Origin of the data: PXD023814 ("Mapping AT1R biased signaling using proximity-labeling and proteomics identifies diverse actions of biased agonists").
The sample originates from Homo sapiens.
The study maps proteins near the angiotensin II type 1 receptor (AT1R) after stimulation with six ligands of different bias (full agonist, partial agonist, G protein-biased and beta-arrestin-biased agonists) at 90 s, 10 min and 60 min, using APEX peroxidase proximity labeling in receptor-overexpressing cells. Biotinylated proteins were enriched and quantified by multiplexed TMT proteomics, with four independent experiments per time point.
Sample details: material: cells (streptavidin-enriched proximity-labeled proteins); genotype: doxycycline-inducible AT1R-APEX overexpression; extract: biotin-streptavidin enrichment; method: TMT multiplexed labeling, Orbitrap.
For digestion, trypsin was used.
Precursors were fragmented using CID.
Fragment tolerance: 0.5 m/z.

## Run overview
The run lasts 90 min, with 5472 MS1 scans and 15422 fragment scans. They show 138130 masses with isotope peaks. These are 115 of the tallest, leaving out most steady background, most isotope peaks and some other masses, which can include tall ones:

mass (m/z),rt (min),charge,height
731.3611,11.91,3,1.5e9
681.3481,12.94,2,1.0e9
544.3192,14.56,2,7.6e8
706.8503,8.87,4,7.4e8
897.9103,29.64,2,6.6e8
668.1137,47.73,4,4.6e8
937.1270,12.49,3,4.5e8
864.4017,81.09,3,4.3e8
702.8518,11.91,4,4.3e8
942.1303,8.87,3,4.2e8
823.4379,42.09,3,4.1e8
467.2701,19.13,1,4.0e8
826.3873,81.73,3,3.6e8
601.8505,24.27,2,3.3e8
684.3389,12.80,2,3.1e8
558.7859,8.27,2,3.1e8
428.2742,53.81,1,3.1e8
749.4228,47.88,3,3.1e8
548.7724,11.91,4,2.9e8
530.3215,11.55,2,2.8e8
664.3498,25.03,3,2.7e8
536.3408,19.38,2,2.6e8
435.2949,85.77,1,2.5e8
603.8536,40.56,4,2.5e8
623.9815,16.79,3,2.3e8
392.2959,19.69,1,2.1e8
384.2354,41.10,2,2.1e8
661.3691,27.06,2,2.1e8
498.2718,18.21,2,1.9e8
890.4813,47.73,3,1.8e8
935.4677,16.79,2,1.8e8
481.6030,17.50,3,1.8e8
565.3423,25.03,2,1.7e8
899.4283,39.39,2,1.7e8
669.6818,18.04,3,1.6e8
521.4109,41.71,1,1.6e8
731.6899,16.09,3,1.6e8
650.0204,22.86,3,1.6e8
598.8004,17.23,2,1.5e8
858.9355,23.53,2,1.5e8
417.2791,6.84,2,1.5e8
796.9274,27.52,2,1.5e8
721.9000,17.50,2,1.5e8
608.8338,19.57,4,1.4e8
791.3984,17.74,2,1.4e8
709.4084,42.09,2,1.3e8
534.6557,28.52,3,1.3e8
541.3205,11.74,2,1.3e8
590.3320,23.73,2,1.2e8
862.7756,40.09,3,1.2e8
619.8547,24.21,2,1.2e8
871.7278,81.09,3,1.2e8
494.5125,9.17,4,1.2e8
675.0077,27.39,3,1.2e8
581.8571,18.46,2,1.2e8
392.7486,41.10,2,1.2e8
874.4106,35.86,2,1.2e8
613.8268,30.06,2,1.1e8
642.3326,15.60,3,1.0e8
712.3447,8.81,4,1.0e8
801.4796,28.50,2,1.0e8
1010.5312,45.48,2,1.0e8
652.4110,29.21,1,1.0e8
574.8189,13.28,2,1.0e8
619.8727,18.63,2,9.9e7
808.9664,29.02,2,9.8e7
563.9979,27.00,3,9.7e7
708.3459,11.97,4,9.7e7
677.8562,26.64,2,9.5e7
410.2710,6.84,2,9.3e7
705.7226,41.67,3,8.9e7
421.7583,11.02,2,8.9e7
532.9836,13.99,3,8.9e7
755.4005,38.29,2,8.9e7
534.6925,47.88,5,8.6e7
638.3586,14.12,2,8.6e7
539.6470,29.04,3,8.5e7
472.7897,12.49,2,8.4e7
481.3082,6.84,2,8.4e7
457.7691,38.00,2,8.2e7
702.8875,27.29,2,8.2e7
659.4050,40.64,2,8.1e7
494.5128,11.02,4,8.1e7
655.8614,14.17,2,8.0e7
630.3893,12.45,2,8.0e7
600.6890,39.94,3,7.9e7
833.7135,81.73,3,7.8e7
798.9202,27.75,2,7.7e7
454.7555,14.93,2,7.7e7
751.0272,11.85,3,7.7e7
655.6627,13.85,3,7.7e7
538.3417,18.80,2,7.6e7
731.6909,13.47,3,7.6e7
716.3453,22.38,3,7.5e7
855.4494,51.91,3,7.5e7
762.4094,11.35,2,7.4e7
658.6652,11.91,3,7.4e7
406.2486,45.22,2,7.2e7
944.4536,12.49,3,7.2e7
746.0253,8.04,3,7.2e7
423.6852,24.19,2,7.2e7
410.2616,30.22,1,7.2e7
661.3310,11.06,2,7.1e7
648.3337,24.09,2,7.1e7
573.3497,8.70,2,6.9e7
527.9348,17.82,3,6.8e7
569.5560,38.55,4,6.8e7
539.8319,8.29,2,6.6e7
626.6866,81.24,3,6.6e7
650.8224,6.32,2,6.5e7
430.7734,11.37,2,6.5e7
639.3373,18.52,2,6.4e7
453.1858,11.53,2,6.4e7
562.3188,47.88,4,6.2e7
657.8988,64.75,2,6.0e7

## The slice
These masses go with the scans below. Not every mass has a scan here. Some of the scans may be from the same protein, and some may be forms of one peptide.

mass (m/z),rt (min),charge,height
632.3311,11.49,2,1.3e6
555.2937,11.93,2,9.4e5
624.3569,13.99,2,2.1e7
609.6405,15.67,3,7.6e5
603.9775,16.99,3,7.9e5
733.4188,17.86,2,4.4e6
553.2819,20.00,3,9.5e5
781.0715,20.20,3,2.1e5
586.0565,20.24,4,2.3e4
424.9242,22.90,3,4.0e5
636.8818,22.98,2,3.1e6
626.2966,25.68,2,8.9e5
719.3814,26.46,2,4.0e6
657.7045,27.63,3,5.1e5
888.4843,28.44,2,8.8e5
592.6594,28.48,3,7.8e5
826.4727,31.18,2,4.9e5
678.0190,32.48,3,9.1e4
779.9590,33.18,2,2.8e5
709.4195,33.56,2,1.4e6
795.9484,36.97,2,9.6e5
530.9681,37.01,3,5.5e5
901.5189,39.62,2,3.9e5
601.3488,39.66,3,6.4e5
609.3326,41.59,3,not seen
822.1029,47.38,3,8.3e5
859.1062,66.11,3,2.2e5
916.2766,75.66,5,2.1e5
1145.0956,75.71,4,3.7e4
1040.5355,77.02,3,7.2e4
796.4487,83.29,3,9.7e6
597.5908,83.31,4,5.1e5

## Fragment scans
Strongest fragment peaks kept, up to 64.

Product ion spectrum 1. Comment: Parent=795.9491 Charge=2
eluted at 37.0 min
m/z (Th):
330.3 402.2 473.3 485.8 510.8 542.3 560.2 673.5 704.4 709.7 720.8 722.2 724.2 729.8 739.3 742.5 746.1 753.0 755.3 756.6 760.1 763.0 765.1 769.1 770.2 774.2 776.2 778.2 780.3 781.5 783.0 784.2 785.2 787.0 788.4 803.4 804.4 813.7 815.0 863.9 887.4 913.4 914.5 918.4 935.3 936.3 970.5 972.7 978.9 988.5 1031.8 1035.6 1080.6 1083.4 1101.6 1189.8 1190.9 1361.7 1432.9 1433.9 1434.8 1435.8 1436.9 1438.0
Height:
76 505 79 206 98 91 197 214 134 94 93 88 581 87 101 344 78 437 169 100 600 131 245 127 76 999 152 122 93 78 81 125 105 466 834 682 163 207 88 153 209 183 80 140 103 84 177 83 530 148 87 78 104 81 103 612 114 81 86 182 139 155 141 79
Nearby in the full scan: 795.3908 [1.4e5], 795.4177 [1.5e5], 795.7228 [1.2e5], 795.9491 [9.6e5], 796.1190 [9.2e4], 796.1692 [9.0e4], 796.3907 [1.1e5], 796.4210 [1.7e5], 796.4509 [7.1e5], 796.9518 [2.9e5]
First choice: [+229.1629]-GDGTLDVTITTLR
Est. probability: 99%
From: Leucine-rich repeat and fibronectin type III domain-containing protein 1 (LRFN1, Q9P244)
What each peak is: 402.2 b2, 473.3 y4-NH3, 542.3 b4-H2O, 560.2 b4, 673.5 b5, 704.4 y6, 787.0 p-H2O 2+, 788.4 b6, 803.4 y7, 804.4 y7 iso1, 887.4 b7, 918.4 y8, 970.5 b8-H2O, 988.5 b8, 1031.8 y9, 1101.6 b9, 1189.8 y11, 1190.9 y11 iso1

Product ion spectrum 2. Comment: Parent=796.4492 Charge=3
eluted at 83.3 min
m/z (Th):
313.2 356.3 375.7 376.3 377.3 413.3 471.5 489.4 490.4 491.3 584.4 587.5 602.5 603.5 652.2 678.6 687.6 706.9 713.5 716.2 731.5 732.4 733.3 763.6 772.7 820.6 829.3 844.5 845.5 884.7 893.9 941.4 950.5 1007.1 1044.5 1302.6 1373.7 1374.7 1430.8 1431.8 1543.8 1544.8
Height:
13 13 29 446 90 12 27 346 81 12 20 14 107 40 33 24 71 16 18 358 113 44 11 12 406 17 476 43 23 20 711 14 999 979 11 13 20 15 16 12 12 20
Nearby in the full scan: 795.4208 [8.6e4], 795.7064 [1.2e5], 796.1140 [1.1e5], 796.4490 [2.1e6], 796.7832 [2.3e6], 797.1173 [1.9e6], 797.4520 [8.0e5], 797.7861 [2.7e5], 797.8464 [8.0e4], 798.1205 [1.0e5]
First choice: [+229.1629]-LLQTDDEEEAGLLELLK[+229.1629]
Est. probability: 99%
From: Exportin-2 (CSE1L, P55060)
What each peak is: 376.3 y1, 377.3 y1 iso1, 471.5 y2-H2O, 489.4 y2, 490.4 y2 iso1, 584.4 b3, 602.5 y3, 603.5 y3 iso1, 652.2 b9 2+, 678.6 b10-H2O 2+, 687.6 b10 2+, 716.2 b11 2+, 731.5 y4, 732.4 y4 iso1, 772.7 b12 2+, 829.3 b13 2+, 844.5 y5, 845.5 y5 iso1, 893.9 b14 2+, 1302.6 b9, 1373.7 b10, 1374.7 b10 iso1, 1430.8 b11, 1431.8 b11 iso1, 1543.8 b12

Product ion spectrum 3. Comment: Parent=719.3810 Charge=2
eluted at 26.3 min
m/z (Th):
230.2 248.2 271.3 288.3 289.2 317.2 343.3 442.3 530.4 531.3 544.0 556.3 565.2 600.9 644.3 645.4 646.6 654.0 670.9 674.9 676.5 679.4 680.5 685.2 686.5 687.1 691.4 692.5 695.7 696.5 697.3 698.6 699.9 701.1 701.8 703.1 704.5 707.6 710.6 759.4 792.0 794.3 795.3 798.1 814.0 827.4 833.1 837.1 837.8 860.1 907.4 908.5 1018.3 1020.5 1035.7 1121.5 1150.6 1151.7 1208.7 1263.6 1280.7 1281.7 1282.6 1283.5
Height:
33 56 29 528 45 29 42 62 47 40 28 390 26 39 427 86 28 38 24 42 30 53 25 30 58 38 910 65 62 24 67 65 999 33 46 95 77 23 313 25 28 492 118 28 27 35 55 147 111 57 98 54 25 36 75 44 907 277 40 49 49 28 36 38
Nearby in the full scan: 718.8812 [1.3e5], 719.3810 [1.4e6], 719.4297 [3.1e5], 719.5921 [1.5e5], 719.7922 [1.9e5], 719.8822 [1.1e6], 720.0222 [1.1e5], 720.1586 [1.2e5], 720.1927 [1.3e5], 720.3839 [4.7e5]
First choice: [+229.1629]-STFNDLQDLR
Est. probability: 99%
From: Ras-related protein Rap-1A (RAP1A, P62834) (or a close relative)
What each peak is: 271.3 y2-NH3, 288.3 y2, 317.2 b1, 565.2 b3, 644.3 y5, 645.4 y5 iso1, 679.4 b4, 680.5 b4 iso1, 710.6 p-H2O 2+, 759.4 y6, 794.3 b5, 795.3 b5 iso1, 907.4 b6, 908.5 b6 iso1, 1020.5 y8, 1121.5 y9, 1150.6 b8, 1151.7 b8 iso1, 1263.6 b9

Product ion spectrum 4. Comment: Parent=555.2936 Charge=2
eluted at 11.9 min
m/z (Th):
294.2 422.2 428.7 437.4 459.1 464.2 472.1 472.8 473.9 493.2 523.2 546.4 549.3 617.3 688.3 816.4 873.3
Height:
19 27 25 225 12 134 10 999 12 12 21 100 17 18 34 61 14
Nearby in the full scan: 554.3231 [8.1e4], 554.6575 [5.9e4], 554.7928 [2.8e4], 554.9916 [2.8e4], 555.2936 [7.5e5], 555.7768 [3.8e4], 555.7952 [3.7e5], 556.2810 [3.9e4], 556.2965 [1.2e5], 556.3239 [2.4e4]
First choice: [+229.1629]-AASSAAQGAF
Est. probability: 90%
From: Secretory carrier-associated membrane protein 2 (SCAMP2, O15127)
What each peak is: 294.2 y3, 422.2 y4, 617.3 b5, 688.3 b6, 816.4 b7

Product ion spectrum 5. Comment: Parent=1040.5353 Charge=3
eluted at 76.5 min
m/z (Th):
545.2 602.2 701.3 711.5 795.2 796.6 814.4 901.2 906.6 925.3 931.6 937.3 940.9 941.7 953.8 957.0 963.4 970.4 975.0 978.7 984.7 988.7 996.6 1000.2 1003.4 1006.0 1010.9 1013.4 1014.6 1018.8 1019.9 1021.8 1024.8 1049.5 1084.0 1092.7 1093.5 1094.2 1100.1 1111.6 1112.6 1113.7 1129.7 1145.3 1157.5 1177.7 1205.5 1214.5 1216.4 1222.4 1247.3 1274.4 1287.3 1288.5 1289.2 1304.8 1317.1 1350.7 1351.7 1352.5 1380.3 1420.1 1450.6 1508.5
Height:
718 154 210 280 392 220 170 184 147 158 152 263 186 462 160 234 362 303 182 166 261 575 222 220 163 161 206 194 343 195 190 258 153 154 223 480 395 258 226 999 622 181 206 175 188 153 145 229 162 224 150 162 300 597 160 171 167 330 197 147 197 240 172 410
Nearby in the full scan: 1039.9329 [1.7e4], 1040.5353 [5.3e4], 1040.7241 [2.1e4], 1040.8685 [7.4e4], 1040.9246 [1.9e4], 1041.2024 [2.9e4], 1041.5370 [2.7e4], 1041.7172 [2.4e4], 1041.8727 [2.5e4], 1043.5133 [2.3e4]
First choice: [+229.1629]-SYVSEPELATLSGDMAQPSLGLVGPESR
Est. probability: 90%
From: Pleckstrin homology domain-containing family A member 7 (PLEKHA7, Q6IQ23)
What each peak is: 545.2 y5, 795.2 b5, 814.4 y8, 940.9 b16 2+, 1014.6 y10, 1111.6 y11, 1112.6 y11 iso1, 1205.5 b9, 1288.5 b23 2+, 1317.1 b24 2+

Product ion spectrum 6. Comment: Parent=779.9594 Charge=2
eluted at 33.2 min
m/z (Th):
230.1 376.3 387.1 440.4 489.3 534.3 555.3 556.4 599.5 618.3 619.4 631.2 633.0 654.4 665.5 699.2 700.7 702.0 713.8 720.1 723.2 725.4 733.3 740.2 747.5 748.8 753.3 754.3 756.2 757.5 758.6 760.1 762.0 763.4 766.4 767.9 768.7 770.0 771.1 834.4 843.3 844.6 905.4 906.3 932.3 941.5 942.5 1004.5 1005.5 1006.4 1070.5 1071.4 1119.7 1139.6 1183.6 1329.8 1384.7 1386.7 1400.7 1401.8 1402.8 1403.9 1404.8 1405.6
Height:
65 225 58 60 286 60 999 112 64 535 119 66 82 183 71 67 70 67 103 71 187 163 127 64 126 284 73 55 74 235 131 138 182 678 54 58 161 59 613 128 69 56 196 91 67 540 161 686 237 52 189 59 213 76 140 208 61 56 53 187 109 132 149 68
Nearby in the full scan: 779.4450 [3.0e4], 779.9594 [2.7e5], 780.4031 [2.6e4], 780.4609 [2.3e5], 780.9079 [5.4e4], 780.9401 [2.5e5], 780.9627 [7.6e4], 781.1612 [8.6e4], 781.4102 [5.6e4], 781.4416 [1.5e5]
First choice: [+229.1629]-PIDVATDEIK[+229.1629]
Est. probability: 99%
From: Dedicator of cytokinesis protein 11 (DOCK11, Q5JSL3)
What each peak is: 376.3 y1, 440.4 b2, 489.3 y2, 555.3 b3, 556.4 b3 iso1, 618.3 y3, 619.4 y3 iso1, 654.4 b4, 725.4 b5, 733.3 y4, 771.1 p-H2O 2+, 834.4 y5, 905.4 y6, 906.3 y6 iso1, 941.5 b7, 942.5 b7 iso1, 1004.5 y7, 1005.5 y7 iso1, 1070.5 b8, 1071.4 b8 iso1, 1119.7 y8, 1183.6 b9

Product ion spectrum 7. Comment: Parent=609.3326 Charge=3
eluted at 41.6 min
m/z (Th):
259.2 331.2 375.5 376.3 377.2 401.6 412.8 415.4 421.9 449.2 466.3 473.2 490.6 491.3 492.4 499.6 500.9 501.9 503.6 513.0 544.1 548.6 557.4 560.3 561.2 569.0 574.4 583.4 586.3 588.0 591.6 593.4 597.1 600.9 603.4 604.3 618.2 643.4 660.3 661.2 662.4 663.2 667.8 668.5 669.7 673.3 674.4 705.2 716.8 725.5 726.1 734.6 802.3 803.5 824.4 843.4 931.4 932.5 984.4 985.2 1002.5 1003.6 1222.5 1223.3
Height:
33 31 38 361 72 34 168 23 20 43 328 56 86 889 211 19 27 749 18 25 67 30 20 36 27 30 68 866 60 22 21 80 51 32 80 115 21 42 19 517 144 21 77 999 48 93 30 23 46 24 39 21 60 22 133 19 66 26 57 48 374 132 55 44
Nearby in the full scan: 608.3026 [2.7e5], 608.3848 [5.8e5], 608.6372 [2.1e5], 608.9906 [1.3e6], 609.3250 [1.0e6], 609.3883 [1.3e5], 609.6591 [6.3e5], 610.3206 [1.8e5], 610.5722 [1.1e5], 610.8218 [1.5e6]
First choice: [+229.1629]-C[+57.0215]GLIEEAYGLDK[+229.1629]
Est. probability: 99%
From: Importin subunit alpha-7 (KPNA6, O60684)
What each peak is: 331.2 y4 2+, 376.3 y1, 377.2 y1 iso1, 412.8 y5 2+, 466.3 b6 2+, 491.3 y2, 492.4 y2 iso1, 501.9 b7 2+, 560.3 b3, 583.4 b8 2+, 586.3 y3-H2O, 604.3 y3, 643.4 y4-H2O, 661.2 y4, 662.4 y4 iso1, 668.5 b10 2+, 673.3 b4, 674.4 b4 iso1, 802.3 b5, 803.5 b5 iso1, 824.4 y5, 931.4 b6, 932.5 b6 iso1, 984.4 b7-H2O, 1002.5 b7, 1003.6 b7 iso1, 1222.5 b9

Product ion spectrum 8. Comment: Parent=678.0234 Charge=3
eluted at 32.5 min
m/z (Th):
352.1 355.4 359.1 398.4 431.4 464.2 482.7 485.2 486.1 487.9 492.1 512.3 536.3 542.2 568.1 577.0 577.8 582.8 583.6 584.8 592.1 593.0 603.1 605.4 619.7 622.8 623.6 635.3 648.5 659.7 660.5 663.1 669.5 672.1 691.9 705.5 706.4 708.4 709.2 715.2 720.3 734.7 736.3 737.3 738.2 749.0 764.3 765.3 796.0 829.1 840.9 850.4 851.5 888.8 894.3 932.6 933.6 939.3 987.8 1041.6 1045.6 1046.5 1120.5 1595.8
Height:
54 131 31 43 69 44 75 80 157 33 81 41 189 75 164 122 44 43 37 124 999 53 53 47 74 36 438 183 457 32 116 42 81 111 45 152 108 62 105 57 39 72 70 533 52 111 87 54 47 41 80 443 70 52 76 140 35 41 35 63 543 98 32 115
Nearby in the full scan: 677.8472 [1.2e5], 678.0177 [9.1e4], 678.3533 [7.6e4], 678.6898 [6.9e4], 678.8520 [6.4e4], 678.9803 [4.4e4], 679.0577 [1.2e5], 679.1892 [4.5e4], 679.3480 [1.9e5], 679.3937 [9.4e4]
First choice: [+229.1629]-EEEFPALHLNSC[+57.0215]K[+229.1629]
Est. probability: 99%
From: Sodium-dependent neutral amino acid transporter B(0)AT2 (SLC6A15, Q9H2J7)
What each peak is: 359.1 b1, 485.2 y6-H2O 2+, 536.3 y2, 582.8 b8-H2O 2+, 592.1 b8 2+, 605.4 y3-H2O, 623.6 y3, 635.3 y9 2+, 648.5 b9 2+, 672.1 p-H2O 3+, 705.5 b10 2+, 708.4 y10 2+, 720.3 y4-NH3, 737.3 y4, 738.2 y4 iso1, 749.0 b11 2+, 764.3 b4, 765.3 b4 iso1, 850.4 y5, 851.5 y5 iso1, 932.6 b6, 933.6 b6 iso1, 1045.6 b7, 1046.5 b7 iso1

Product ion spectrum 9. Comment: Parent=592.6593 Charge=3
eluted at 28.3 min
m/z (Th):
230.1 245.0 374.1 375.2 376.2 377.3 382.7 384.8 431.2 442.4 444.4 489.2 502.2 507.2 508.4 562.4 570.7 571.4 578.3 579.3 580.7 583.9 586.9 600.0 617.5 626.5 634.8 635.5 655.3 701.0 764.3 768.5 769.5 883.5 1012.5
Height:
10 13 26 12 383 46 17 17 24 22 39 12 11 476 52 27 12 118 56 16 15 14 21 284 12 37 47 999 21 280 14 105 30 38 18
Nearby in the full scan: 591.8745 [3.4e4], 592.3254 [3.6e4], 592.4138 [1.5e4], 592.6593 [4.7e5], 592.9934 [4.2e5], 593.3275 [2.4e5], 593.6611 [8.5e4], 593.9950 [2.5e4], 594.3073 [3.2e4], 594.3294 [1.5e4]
First choice: [+229.1629]-ITPNIDEEGAMK[+229.1629]
Est. probability: 99%
From: Dedicator of cytokinesis protein 11 (DOCK11, Q5JSL3)
What each peak is: 376.2 y1, 377.3 y1 iso1, 442.4 b6 2+, 444.4 b2, 507.2 y2, 508.4 y2 iso1, 562.4 b8-H2O 2+, 571.4 b8 2+, 578.3 y3, 579.3 y3 iso1, 586.9 p-H2O 3+, 600.0 b9 2+, 626.5 b10-H2O 2+, 635.5 b10 2+, 655.3 b4, 701.0 b11 2+, 768.5 b5, 769.5 b5 iso1, 883.5 b6, 1012.5 b7

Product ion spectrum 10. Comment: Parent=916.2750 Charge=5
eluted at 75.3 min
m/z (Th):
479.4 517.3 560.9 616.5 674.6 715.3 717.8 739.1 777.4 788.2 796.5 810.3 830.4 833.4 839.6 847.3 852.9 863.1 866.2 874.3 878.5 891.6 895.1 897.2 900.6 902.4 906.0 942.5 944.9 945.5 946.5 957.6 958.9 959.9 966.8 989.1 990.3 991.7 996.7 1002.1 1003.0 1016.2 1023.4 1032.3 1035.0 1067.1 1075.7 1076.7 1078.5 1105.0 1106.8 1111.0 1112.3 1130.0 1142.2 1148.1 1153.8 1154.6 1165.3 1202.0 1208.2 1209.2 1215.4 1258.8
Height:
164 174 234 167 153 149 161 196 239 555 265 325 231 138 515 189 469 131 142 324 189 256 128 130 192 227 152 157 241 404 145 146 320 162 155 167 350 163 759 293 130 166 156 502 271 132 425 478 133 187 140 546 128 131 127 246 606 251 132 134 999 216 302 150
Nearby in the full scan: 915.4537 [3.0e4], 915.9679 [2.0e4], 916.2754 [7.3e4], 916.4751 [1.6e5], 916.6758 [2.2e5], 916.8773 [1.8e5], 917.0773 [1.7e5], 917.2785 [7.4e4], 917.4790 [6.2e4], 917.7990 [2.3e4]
First choice: K[+229.1629]DIENQYETQITQIEHEVSSSGQEVQSSAK[+229.1629]EVTQLR
Est. probability: 90%
From: Keratin, type I cytoskeletal 9 (KRT9, P35527) (or a close relative), a common contaminant
What each peak is: 479.4 b6 2+, 517.3 y4, 560.9 b7 2+, 674.6 y10 2+, 715.3 b4, 788.2 y12 2+, 796.5 b11 2+, 810.3 b18 3+, 839.6 y21 3+ or b19 3+, 957.6 b6, 958.9 b23 3+, 1032.3 b15 2+ or y17 2+, 1075.7 y18 2+, 1076.7 y27 3+, 1165.3 b17 2+

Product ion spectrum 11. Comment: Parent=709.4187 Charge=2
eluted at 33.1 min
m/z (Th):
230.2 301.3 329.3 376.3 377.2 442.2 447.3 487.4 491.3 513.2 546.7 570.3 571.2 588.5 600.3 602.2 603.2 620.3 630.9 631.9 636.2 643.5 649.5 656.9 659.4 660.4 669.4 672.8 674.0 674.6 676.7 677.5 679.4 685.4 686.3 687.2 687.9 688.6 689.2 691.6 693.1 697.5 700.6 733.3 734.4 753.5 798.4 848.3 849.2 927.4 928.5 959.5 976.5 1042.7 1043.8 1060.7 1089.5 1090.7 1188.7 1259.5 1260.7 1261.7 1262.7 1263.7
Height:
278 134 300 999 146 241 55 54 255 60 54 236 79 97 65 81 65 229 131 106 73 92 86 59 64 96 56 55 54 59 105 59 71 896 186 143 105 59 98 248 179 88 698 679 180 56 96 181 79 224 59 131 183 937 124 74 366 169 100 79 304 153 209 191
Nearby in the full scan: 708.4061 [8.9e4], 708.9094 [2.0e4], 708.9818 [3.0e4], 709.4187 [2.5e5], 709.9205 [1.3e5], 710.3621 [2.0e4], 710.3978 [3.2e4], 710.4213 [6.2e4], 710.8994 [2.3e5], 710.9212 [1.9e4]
First choice: [+229.1629]-VLQDLEDK[+229.1629]
Est. probability: 99%
From: Pleckstrin homology domain-containing family A member 7 (PLEKHA7, Q6IQ23)
What each peak is: 301.3 a1, 329.3 b1, 376.3 y1, 377.2 y1 iso1, 442.2 b2, 491.3 y2, 570.3 b3, 571.2 b3 iso1, 602.2 y3-H2O, 620.3 y3, 685.4 b4, 686.3 b4 iso1, 700.6 p-H2O 2+, 733.3 y4, 734.4 y4 iso1, 798.4 b5, 848.3 y5, 849.2 y5 iso1, 927.4 b6, 928.5 b6 iso1, 959.5 y6-NH3, 976.5 y6, 1042.7 b7, 1043.8 b7 iso1, 1089.5 y7, 1090.7 y7 iso1

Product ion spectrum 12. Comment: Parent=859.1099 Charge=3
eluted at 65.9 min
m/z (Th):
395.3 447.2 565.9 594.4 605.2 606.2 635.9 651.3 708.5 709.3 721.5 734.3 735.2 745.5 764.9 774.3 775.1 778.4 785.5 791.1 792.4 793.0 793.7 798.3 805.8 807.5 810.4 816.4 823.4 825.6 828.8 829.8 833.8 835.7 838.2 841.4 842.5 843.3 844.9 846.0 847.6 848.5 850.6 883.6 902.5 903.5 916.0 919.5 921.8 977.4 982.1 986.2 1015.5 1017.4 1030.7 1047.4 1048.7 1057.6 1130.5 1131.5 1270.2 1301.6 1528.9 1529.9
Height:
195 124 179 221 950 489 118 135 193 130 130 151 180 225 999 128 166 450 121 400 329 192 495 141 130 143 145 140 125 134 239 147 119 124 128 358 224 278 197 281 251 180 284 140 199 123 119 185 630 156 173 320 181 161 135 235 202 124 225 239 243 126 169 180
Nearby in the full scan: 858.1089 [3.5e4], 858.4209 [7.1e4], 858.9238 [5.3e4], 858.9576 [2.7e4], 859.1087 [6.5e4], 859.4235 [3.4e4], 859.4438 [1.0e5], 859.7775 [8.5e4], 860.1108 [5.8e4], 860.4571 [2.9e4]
First choice: [+229.1629]-AWNETADLGLDIGAQGEPLGYR
Est. probability: 90%
From: Catenin beta-1 (CTNNB1, P35222)
What each peak is: 395.3 y3, 605.2 y5, 606.2 y5 iso1, 708.5 b11 2+, 734.3 y6, 764.9 b12 2+, 774.3 y7-NH3, 793.7 b13 2+, 902.5 b6, 903.5 b6 iso1, 919.5 y8, 921.8 b16 2+, 986.2 b17 2+, 1017.4 b7, 1047.4 y10, 1130.5 b8, 1528.9 b12, 1529.9 b12 iso1

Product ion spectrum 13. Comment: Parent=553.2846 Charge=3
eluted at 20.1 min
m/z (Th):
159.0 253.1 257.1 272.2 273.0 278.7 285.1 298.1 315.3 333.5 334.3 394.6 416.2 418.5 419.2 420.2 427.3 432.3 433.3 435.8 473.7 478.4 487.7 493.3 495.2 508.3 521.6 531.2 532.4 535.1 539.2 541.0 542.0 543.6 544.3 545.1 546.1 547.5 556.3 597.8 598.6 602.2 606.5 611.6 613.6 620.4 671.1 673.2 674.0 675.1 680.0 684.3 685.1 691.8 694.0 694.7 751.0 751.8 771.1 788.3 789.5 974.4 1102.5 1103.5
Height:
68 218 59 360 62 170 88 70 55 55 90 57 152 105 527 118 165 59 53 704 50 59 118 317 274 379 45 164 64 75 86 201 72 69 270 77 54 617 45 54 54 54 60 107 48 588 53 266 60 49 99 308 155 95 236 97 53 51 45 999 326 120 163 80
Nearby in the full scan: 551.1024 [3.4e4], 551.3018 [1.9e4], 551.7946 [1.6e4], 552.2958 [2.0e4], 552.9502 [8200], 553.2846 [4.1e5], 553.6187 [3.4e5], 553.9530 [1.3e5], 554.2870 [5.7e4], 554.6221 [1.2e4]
First choice: [+229.1629]-SVQEDWQHFPR
Est. probability: 99%
From: Rho guanine nucleotide exchange factor 12 (ARHGEF12, Q9NZN5)
What each peak is: 159.0 imm(W), 272.2 y2, 278.7 y4 2+, 394.6 b5 2+, 416.2 b2, 419.2 y3, 420.2 y3 iso1, 435.8 y6 2+, 487.7 b6 2+, 493.3 y7 2+, 539.2 y4-NH3, 544.3 b3, 545.1 b3 iso1, 547.5 p-H2O 3+, 556.3 y4, 620.4 b8 2+, 673.2 b4, 674.0 b4 iso1, 684.3 y5, 685.1 y5 iso1, 694.0 b9 2+, 788.3 b5, 789.5 b5 iso1, 974.4 b6, 1102.5 b7, 1103.5 b7 iso1

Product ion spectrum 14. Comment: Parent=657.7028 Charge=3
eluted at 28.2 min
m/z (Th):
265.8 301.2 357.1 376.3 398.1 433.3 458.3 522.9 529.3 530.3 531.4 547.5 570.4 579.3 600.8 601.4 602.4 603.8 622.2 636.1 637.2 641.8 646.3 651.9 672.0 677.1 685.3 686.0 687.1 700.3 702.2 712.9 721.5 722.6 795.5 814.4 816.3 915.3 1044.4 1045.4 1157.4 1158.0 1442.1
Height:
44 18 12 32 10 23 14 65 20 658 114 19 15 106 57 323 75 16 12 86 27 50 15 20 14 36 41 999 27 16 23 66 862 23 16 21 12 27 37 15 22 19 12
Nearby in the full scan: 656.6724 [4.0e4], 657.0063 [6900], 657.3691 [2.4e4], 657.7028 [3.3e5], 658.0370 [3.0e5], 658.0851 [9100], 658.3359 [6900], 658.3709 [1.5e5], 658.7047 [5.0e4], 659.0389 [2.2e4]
First choice: [+229.1629]-NSGDVNVEINVAPGK[+229.1629]
Est. probability: 99%
From: Keratin, type I cytoskeletal 9 (KRT9, P35527) (or a close relative), a common contaminant
What each peak is: 265.8 y3 2+, 376.3 y1, 433.3 y2, 522.9 b8 2+, 530.3 y3, 531.4 y3 iso1, 579.3 b9 2+, 601.4 y4, 602.4 y4 iso1, 636.1 b10 2+, 651.9 p-H2O 3+, 686.0 b11 2+, 702.2 b5, 721.5 b12 2+, 816.3 b6, 915.3 b7, 1044.4 b8, 1045.4 b8 iso1, 1157.4 b9

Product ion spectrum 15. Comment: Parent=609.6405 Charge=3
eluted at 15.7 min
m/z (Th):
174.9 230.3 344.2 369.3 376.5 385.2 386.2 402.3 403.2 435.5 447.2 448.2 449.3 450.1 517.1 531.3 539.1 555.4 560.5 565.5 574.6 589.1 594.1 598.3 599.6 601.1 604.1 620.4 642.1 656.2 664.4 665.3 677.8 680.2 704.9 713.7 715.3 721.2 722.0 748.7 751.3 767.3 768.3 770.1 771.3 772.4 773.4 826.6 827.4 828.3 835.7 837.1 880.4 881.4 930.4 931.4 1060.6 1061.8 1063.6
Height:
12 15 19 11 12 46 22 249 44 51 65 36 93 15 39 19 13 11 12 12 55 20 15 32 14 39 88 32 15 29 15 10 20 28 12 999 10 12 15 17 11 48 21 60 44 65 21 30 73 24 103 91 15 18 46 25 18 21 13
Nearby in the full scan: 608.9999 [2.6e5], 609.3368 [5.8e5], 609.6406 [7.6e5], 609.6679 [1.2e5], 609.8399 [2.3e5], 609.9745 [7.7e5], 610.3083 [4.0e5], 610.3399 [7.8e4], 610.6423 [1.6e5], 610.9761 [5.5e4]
First choice: [+229.1629]-RPPGMEYSYDINR
Est. probability: 99%
From: Fibroblast growth factor receptor 2 (FGFR2, P21802)
What each peak is: 402.3 y3, 403.2 y3 iso1, 449.3 b6 2+, 517.1 y4, 574.6 b8 2+, 604.1 p-H2O 3+, 620.4 b4-NH3, 680.2 y5, 713.7 b10 2+, 767.3 y6, 770.1 b11 2+, 930.4 y7, 931.4 y7 iso1

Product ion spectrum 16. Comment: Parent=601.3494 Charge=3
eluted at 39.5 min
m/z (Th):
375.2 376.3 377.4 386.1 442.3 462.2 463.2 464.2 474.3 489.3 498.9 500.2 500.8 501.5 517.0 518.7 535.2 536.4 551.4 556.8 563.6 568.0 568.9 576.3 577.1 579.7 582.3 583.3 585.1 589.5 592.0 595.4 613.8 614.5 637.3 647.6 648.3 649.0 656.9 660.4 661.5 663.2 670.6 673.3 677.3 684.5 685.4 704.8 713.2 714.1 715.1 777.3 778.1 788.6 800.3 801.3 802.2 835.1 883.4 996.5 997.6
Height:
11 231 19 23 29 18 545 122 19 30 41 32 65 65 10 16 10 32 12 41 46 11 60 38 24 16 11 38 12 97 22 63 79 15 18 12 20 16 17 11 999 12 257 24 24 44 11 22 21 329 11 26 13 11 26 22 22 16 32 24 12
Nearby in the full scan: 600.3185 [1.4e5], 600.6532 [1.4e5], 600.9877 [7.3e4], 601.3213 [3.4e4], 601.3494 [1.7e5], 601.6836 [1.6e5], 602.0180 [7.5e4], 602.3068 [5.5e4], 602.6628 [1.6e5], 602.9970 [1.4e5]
First choice: [+229.1629]-DEQAPLLETISK[+229.1629]
Est. probability: 99%
From: Glutamate-rich protein 5 (ERICH5, Q6P6B1)
What each peak is: 376.3 y1, 377.4 y1 iso1, 442.3 b6 2+, 463.2 y2, 464.2 y2 iso1, 498.9 b7 2+, 576.3 y3, 613.8 b9 2+, 661.5 b10-H2O 2+, 670.6 b10 2+, 673.3 b4, 677.3 y4, 714.1 b11 2+, 883.4 b6, 996.5 b7, 997.6 b7 iso1

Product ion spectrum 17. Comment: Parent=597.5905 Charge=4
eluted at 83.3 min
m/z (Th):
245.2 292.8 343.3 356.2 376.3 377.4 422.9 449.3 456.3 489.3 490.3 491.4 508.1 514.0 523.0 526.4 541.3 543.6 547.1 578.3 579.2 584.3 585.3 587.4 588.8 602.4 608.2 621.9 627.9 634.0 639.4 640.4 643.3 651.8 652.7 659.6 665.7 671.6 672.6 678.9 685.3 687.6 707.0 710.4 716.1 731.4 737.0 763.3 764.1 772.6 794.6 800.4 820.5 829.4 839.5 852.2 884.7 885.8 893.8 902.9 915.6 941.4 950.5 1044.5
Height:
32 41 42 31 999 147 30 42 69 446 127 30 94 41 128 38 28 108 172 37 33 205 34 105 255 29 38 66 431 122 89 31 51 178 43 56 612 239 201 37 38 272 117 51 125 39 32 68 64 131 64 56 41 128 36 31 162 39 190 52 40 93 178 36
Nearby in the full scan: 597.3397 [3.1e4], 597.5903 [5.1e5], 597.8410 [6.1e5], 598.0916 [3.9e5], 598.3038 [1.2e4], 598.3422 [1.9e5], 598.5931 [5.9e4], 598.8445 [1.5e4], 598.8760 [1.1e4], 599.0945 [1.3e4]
The same neutral mass as scan 2, at another charge and at about the same time. Shared peaks include that scan's b10 2+, b11 2+, b12 2+, b13 2+, y1, y2, y3 and y4.
First choice: [+229.1629]-LLQTDDEEEAGLLELLK[+229.1629]
Est. probability: 99%
From: Exportin-2 (CSE1L, P55060)
What each peak is: 343.3 b1, 376.3 y1, 377.4 y1 iso1, 456.3 b2, 489.3 y2, 490.3 y2 iso1, 508.1 y7 2+, 543.6 y8 2+, 584.3 b3, 587.4 b8 2+, 602.4 y3, 651.8 b9 2+, 685.3 b4, 687.6 b10 2+, 707.0 b11-H2O 2+, 716.1 b11 2+, 731.4 y4, 737.0 y11 2+, 772.6 b12 2+, 794.6 y12 2+, 800.4 b5, 829.4 b13 2+, 884.7 b14-H2O 2+, 915.6 b6, 1044.5 b7

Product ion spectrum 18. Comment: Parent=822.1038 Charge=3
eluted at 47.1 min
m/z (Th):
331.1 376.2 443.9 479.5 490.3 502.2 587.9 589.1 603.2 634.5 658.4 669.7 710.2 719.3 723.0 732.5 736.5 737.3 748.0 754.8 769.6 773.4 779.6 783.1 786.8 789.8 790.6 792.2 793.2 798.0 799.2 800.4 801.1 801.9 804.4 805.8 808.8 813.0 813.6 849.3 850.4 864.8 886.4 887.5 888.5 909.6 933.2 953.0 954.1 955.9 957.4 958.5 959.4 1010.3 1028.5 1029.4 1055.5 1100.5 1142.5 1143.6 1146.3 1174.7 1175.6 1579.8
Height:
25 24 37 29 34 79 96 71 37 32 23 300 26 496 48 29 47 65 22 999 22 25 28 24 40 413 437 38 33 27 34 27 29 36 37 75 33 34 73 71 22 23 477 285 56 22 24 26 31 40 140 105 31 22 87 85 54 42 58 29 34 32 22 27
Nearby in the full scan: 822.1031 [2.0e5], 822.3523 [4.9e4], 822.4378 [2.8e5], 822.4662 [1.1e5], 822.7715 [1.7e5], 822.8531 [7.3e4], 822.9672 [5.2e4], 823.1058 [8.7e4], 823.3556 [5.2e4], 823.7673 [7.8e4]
First choice: [+229.1629]-YQISQPEVYVAAPGESLEVR
Est. probability: 90%
From: Fibroblast growth factor receptor 2 (FGFR2, P21802)
What each peak is: 587.9 b8 2+, 603.2 y5, 669.7 b9 2+, 719.3 b10 2+, 754.8 b11 2+, 789.8 b12 2+, 849.3 b5, 850.4 b5 iso1, 886.4 y8, 887.5 y8 iso1, 957.4 y9, 958.5 y9 iso1, 1028.5 y10, 1174.7 b8, 1175.6 b8 iso1

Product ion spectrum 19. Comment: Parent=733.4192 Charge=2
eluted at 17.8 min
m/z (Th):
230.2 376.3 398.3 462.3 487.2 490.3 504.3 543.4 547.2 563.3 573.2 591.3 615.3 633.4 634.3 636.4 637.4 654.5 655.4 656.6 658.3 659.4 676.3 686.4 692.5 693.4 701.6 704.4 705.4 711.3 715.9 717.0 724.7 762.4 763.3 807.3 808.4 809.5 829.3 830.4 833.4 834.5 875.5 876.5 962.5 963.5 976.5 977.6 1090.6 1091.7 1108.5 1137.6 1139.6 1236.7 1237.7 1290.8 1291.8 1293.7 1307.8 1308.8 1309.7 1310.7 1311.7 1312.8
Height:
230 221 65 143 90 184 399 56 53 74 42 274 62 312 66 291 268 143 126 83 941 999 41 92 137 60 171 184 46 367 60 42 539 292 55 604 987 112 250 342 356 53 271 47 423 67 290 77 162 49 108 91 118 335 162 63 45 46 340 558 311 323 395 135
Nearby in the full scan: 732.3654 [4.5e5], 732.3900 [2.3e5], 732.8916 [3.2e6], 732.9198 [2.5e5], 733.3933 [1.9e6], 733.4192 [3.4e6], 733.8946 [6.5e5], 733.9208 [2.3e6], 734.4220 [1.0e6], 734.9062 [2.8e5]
First choice: [+229.1629]-PYTLEEQK[+229.1629]
Est. probability: 99%
From: Sodium/potassium-transporting ATPase subunit beta-3 (ATP1B3, P54709)
What each peak is: 376.3 y1, 462.3 a2, 487.2 y2-NH3, 490.3 b2, 504.3 y2, 563.3 a3, 573.2 b3-H2O, 591.3 b3, 615.3 y3-H2O, 633.4 y3, 634.3 y3 iso1, 676.3 a4, 686.4 b4-H2O, 704.4 b4, 705.4 b4 iso1, 724.7 p-H2O 2+, 762.4 y4, 763.3 y4 iso1, 833.4 b5, 834.5 b5 iso1, 875.5 y5, 876.5 y5 iso1, 962.5 b6, 963.5 b6 iso1, 976.5 y6, 977.6 y6 iso1, 1090.6 b7, 1091.7 b7 iso1, 1139.6 y7

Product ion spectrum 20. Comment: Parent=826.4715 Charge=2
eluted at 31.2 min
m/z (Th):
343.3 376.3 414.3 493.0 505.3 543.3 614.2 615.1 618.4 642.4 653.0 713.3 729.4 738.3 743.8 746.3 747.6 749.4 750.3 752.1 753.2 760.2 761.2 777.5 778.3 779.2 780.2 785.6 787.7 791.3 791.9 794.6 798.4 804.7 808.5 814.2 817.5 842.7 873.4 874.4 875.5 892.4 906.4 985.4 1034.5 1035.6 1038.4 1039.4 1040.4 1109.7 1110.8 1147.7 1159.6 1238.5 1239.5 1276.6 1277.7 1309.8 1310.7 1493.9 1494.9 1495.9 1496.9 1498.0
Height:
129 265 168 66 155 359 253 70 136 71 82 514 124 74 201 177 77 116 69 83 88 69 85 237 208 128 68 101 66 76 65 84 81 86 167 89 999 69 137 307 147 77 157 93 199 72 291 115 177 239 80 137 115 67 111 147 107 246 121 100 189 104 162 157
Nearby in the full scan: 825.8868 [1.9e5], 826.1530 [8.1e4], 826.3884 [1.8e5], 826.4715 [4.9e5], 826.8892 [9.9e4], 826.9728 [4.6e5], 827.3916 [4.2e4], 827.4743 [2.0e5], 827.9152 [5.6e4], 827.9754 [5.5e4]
First choice: [+229.1629]-LAEAYEQIEK[+229.1629]
Est. probability: 99%
From: Phospholipid-transporting ATPase IH (ATP11A, P98196)
What each peak is: 343.3 b1, 376.3 y1, 414.3 b2, 505.3 y2, 543.3 b3, 614.2 b4, 615.1 b4 iso1, 618.4 y3, 729.4 y4-NH3, 777.5 b5, 817.5 p-H2O 2+, 875.5 y5, 906.4 b6, 1034.5 b7, 1035.6 b7 iso1, 1038.4 y6, 1039.4 y6 iso1, 1109.7 y7, 1110.8 y7 iso1, 1147.7 b8, 1238.5 y8, 1276.6 b9, 1277.7 b9 iso1

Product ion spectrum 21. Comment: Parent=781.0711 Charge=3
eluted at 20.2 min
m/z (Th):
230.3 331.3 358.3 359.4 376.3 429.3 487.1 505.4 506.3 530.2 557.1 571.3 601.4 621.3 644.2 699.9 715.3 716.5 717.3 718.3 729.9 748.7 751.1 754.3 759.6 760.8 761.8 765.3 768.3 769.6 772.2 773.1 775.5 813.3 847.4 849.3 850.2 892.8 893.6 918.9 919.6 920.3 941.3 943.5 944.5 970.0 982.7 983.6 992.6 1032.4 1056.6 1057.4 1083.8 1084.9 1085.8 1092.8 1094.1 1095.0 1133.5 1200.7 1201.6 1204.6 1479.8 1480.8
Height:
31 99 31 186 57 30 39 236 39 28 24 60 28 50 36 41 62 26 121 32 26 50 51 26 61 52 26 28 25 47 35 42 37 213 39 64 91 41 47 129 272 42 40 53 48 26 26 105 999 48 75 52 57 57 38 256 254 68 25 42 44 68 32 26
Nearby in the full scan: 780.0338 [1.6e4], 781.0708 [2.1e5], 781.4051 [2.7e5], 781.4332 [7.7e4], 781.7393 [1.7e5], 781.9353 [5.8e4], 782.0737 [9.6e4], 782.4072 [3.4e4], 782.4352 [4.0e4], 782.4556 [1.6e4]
First choice: [+229.1629]-EPTSPPFRPC[+57.0215]PEPDEK[+229.1629]
Est. probability: 99%
From: Semaphorin-4C (SEMA4C, Q9C0C4)
What each peak is: 331.3 a1, 376.3 y1, 505.4 y2, 506.3 y2 iso1, 699.9 b10 2+, 717.3 y4, 718.3 y4 iso1, 748.7 b11 2+, 813.3 b12 2+, 918.9 b14 2+, 983.6 b15 2+, 1200.7 y8

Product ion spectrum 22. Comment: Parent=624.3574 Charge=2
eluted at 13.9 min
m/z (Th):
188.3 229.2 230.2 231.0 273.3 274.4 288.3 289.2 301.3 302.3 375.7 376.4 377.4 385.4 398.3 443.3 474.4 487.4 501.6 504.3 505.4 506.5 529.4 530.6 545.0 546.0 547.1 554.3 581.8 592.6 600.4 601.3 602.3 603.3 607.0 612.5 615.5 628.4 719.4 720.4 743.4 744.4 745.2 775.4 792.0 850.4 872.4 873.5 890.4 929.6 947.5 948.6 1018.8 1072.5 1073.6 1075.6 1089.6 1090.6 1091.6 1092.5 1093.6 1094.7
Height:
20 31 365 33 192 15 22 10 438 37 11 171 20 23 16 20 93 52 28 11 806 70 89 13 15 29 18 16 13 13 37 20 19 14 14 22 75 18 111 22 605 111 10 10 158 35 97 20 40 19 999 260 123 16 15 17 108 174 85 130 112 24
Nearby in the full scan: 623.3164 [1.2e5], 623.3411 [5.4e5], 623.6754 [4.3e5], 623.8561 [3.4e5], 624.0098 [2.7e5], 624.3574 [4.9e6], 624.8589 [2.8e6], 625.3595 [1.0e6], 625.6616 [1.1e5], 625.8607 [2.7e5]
First choice: [+229.1629]-APMVDEK[+229.1629]
Est. probability: 99%
From: Metal cation symporter ZIP14 (SLC39A14, Q15043)
What each peak is: 273.3 a1, 301.3 b1, 376.4 y1, 377.4 y1 iso1, 474.4 y6 2+, 487.4 y2-H2O, 505.4 y2, 506.5 y2 iso1, 529.4 b3, 600.4 a4, 615.5 p-H2O 2+, 719.4 y4, 720.4 y4 iso1, 743.4 b5, 744.4 b5 iso1, 850.4 y5, 872.4 b6, 873.5 b6 iso1, 947.5 y6, 948.6 y6 iso1

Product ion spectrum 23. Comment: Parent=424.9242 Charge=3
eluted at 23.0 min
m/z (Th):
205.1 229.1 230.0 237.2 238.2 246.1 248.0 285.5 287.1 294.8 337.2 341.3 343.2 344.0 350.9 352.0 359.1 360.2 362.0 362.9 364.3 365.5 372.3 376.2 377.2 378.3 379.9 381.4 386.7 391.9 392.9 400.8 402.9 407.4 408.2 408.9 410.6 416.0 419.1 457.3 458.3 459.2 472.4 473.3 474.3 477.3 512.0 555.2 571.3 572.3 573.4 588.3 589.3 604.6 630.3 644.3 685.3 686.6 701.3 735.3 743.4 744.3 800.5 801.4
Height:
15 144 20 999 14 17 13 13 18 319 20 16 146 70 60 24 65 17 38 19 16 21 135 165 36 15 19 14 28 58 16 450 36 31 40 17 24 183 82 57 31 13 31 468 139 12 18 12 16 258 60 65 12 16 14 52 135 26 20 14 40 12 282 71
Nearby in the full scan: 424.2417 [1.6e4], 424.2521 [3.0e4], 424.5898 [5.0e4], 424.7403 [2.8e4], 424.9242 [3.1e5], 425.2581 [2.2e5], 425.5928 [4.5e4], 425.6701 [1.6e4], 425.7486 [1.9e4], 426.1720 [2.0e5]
First choice: [+229.1629]-GEGDIVPK[+229.1629]
Est. probability: 95%
From: Kinesin-like protein KIF20A (KIF20A, O95235)
What each peak is: 237.2 y2 2+ or b3 2+, 294.8 b4 2+, 343.2 y4 2+, 376.2 y1, 377.2 y1 iso1, 400.8 y5 2+ or b6 2+, 416.0 b2, 419.1 p-H2O 3+, 473.3 y2 or b3, 572.3 y3, 573.4 y3 iso1, 588.3 b4, 589.3 b4 iso1, 685.3 y4, 800.5 y5 or b6

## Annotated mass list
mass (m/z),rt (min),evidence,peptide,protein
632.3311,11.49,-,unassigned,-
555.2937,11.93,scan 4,[+229.1629]-AASSAAQGAF,SCAMP2
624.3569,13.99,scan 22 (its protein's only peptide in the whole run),[+229.1629]-APMVDEK[+229.1629],SLC39A14 (rests on one peptide)
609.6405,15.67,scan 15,[+229.1629]-RPPGMEYSYDINR,FGFR2
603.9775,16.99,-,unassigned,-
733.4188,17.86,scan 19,[+229.1629]-PYTLEEQK[+229.1629],ATP1B3
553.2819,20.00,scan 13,[+229.1629]-SVQEDWQHFPR,ARHGEF12
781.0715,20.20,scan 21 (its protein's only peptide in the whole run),[+229.1629]-EPTSPPFRPC[+57.0215]PEPDEK[+229.1629],SEMA4C (rests on one peptide)
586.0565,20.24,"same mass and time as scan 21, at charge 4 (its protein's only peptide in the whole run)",[+229.1629]-EPTSPPFRPC[+57.0215]PEPDEK[+229.1629],SEMA4C (rests on one peptide)
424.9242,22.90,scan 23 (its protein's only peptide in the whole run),[+229.1629]-GEGDIVPK[+229.1629],KIF20A (rests on one peptide)
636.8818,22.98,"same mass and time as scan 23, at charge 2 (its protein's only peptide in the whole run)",[+229.1629]-GEGDIVPK[+229.1629],KIF20A (rests on one peptide)
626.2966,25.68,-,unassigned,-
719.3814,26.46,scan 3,[+229.1629]-STFNDLQDLR,RAP1A (or a close relative)
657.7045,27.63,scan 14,[+229.1629]-NSGDVNVEINVAPGK[+229.1629],"KRT9 (or a close relative), a contaminant"
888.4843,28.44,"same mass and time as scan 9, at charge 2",[+229.1629]-ITPNIDEEGAMK[+229.1629],DOCK11
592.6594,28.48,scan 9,[+229.1629]-ITPNIDEEGAMK[+229.1629],DOCK11
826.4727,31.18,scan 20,[+229.1629]-LAEAYEQIEK[+229.1629],ATP11A
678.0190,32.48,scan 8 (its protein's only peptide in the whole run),[+229.1629]-EEEFPALHLNSC[+57.0215]K[+229.1629],SLC6A15 (rests on one peptide)
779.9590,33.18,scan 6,[+229.1629]-PIDVATDEIK[+229.1629],DOCK11
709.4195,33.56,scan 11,[+229.1629]-VLQDLEDK[+229.1629],PLEKHA7
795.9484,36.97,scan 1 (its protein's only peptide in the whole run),[+229.1629]-GDGTLDVTITTLR,LRFN1 (rests on one peptide)
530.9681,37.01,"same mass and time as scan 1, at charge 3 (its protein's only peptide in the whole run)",[+229.1629]-GDGTLDVTITTLR,LRFN1 (rests on one peptide)
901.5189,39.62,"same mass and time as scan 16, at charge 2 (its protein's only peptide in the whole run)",[+229.1629]-DEQAPLLETISK[+229.1629],ERICH5 (rests on one peptide)
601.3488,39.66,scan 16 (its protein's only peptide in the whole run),[+229.1629]-DEQAPLLETISK[+229.1629],ERICH5 (rests on one peptide)
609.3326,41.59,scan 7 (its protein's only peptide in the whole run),[+229.1629]-C[+57.0215]GLIEEAYGLDK[+229.1629],KPNA6 (rests on one peptide)
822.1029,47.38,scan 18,[+229.1629]-YQISQPEVYVAAPGESLEVR,FGFR2
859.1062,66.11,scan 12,[+229.1629]-AWNETADLGLDIGAQGEPLGYR,CTNNB1
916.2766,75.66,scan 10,K[+229.1629]DIENQYETQITQIEHEVSSSGQEVQSSAK[+229.1629]EVTQLR,"KRT9 (or a close relative), a contaminant"
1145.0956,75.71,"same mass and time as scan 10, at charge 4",K[+229.1629]DIENQYETQITQIEHEVSSSGQEVQSSAK[+229.1629]EVTQLR,"KRT9 (or a close relative), a contaminant"
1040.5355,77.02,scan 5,[+229.1629]-SYVSEPELATLSGDMAQPSLGLVGPESR,PLEKHA7
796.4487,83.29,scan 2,[+229.1629]-LLQTDDEEEAGLLELLK[+229.1629],CSE1L
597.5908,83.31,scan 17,[+229.1629]-LLQTDDEEEAGLLELLK[+229.1629],CSE1L

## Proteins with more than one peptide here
- Scans 5 and 11: 2 peptides of Pleckstrin homology domain-containing family A member 7 (PLEKHA7, Q6IQ23). These scans cover residues 704-711 and 983-1010 of its 1121 residues.
- Scans 6 and 9: 2 peptides of Dedicator of cytokinesis protein 11 (DOCK11, Q5JSL3). These scans cover residues 1669-1680 and 1914-1923 of its 2073 residues.
- Scans 10 and 14: 2 peptides of Keratin, type I cytoskeletal 9 (KRT9, P35527), a common contaminant. These scans cover residues 303-317 and 339-374 of its 623 residues.
- Scans 15 and 18: 2 peptides of Fibroblast growth factor receptor 2 (FGFR2, P21802). These scans cover residues 42-61 and 580-592 of its 821 residues.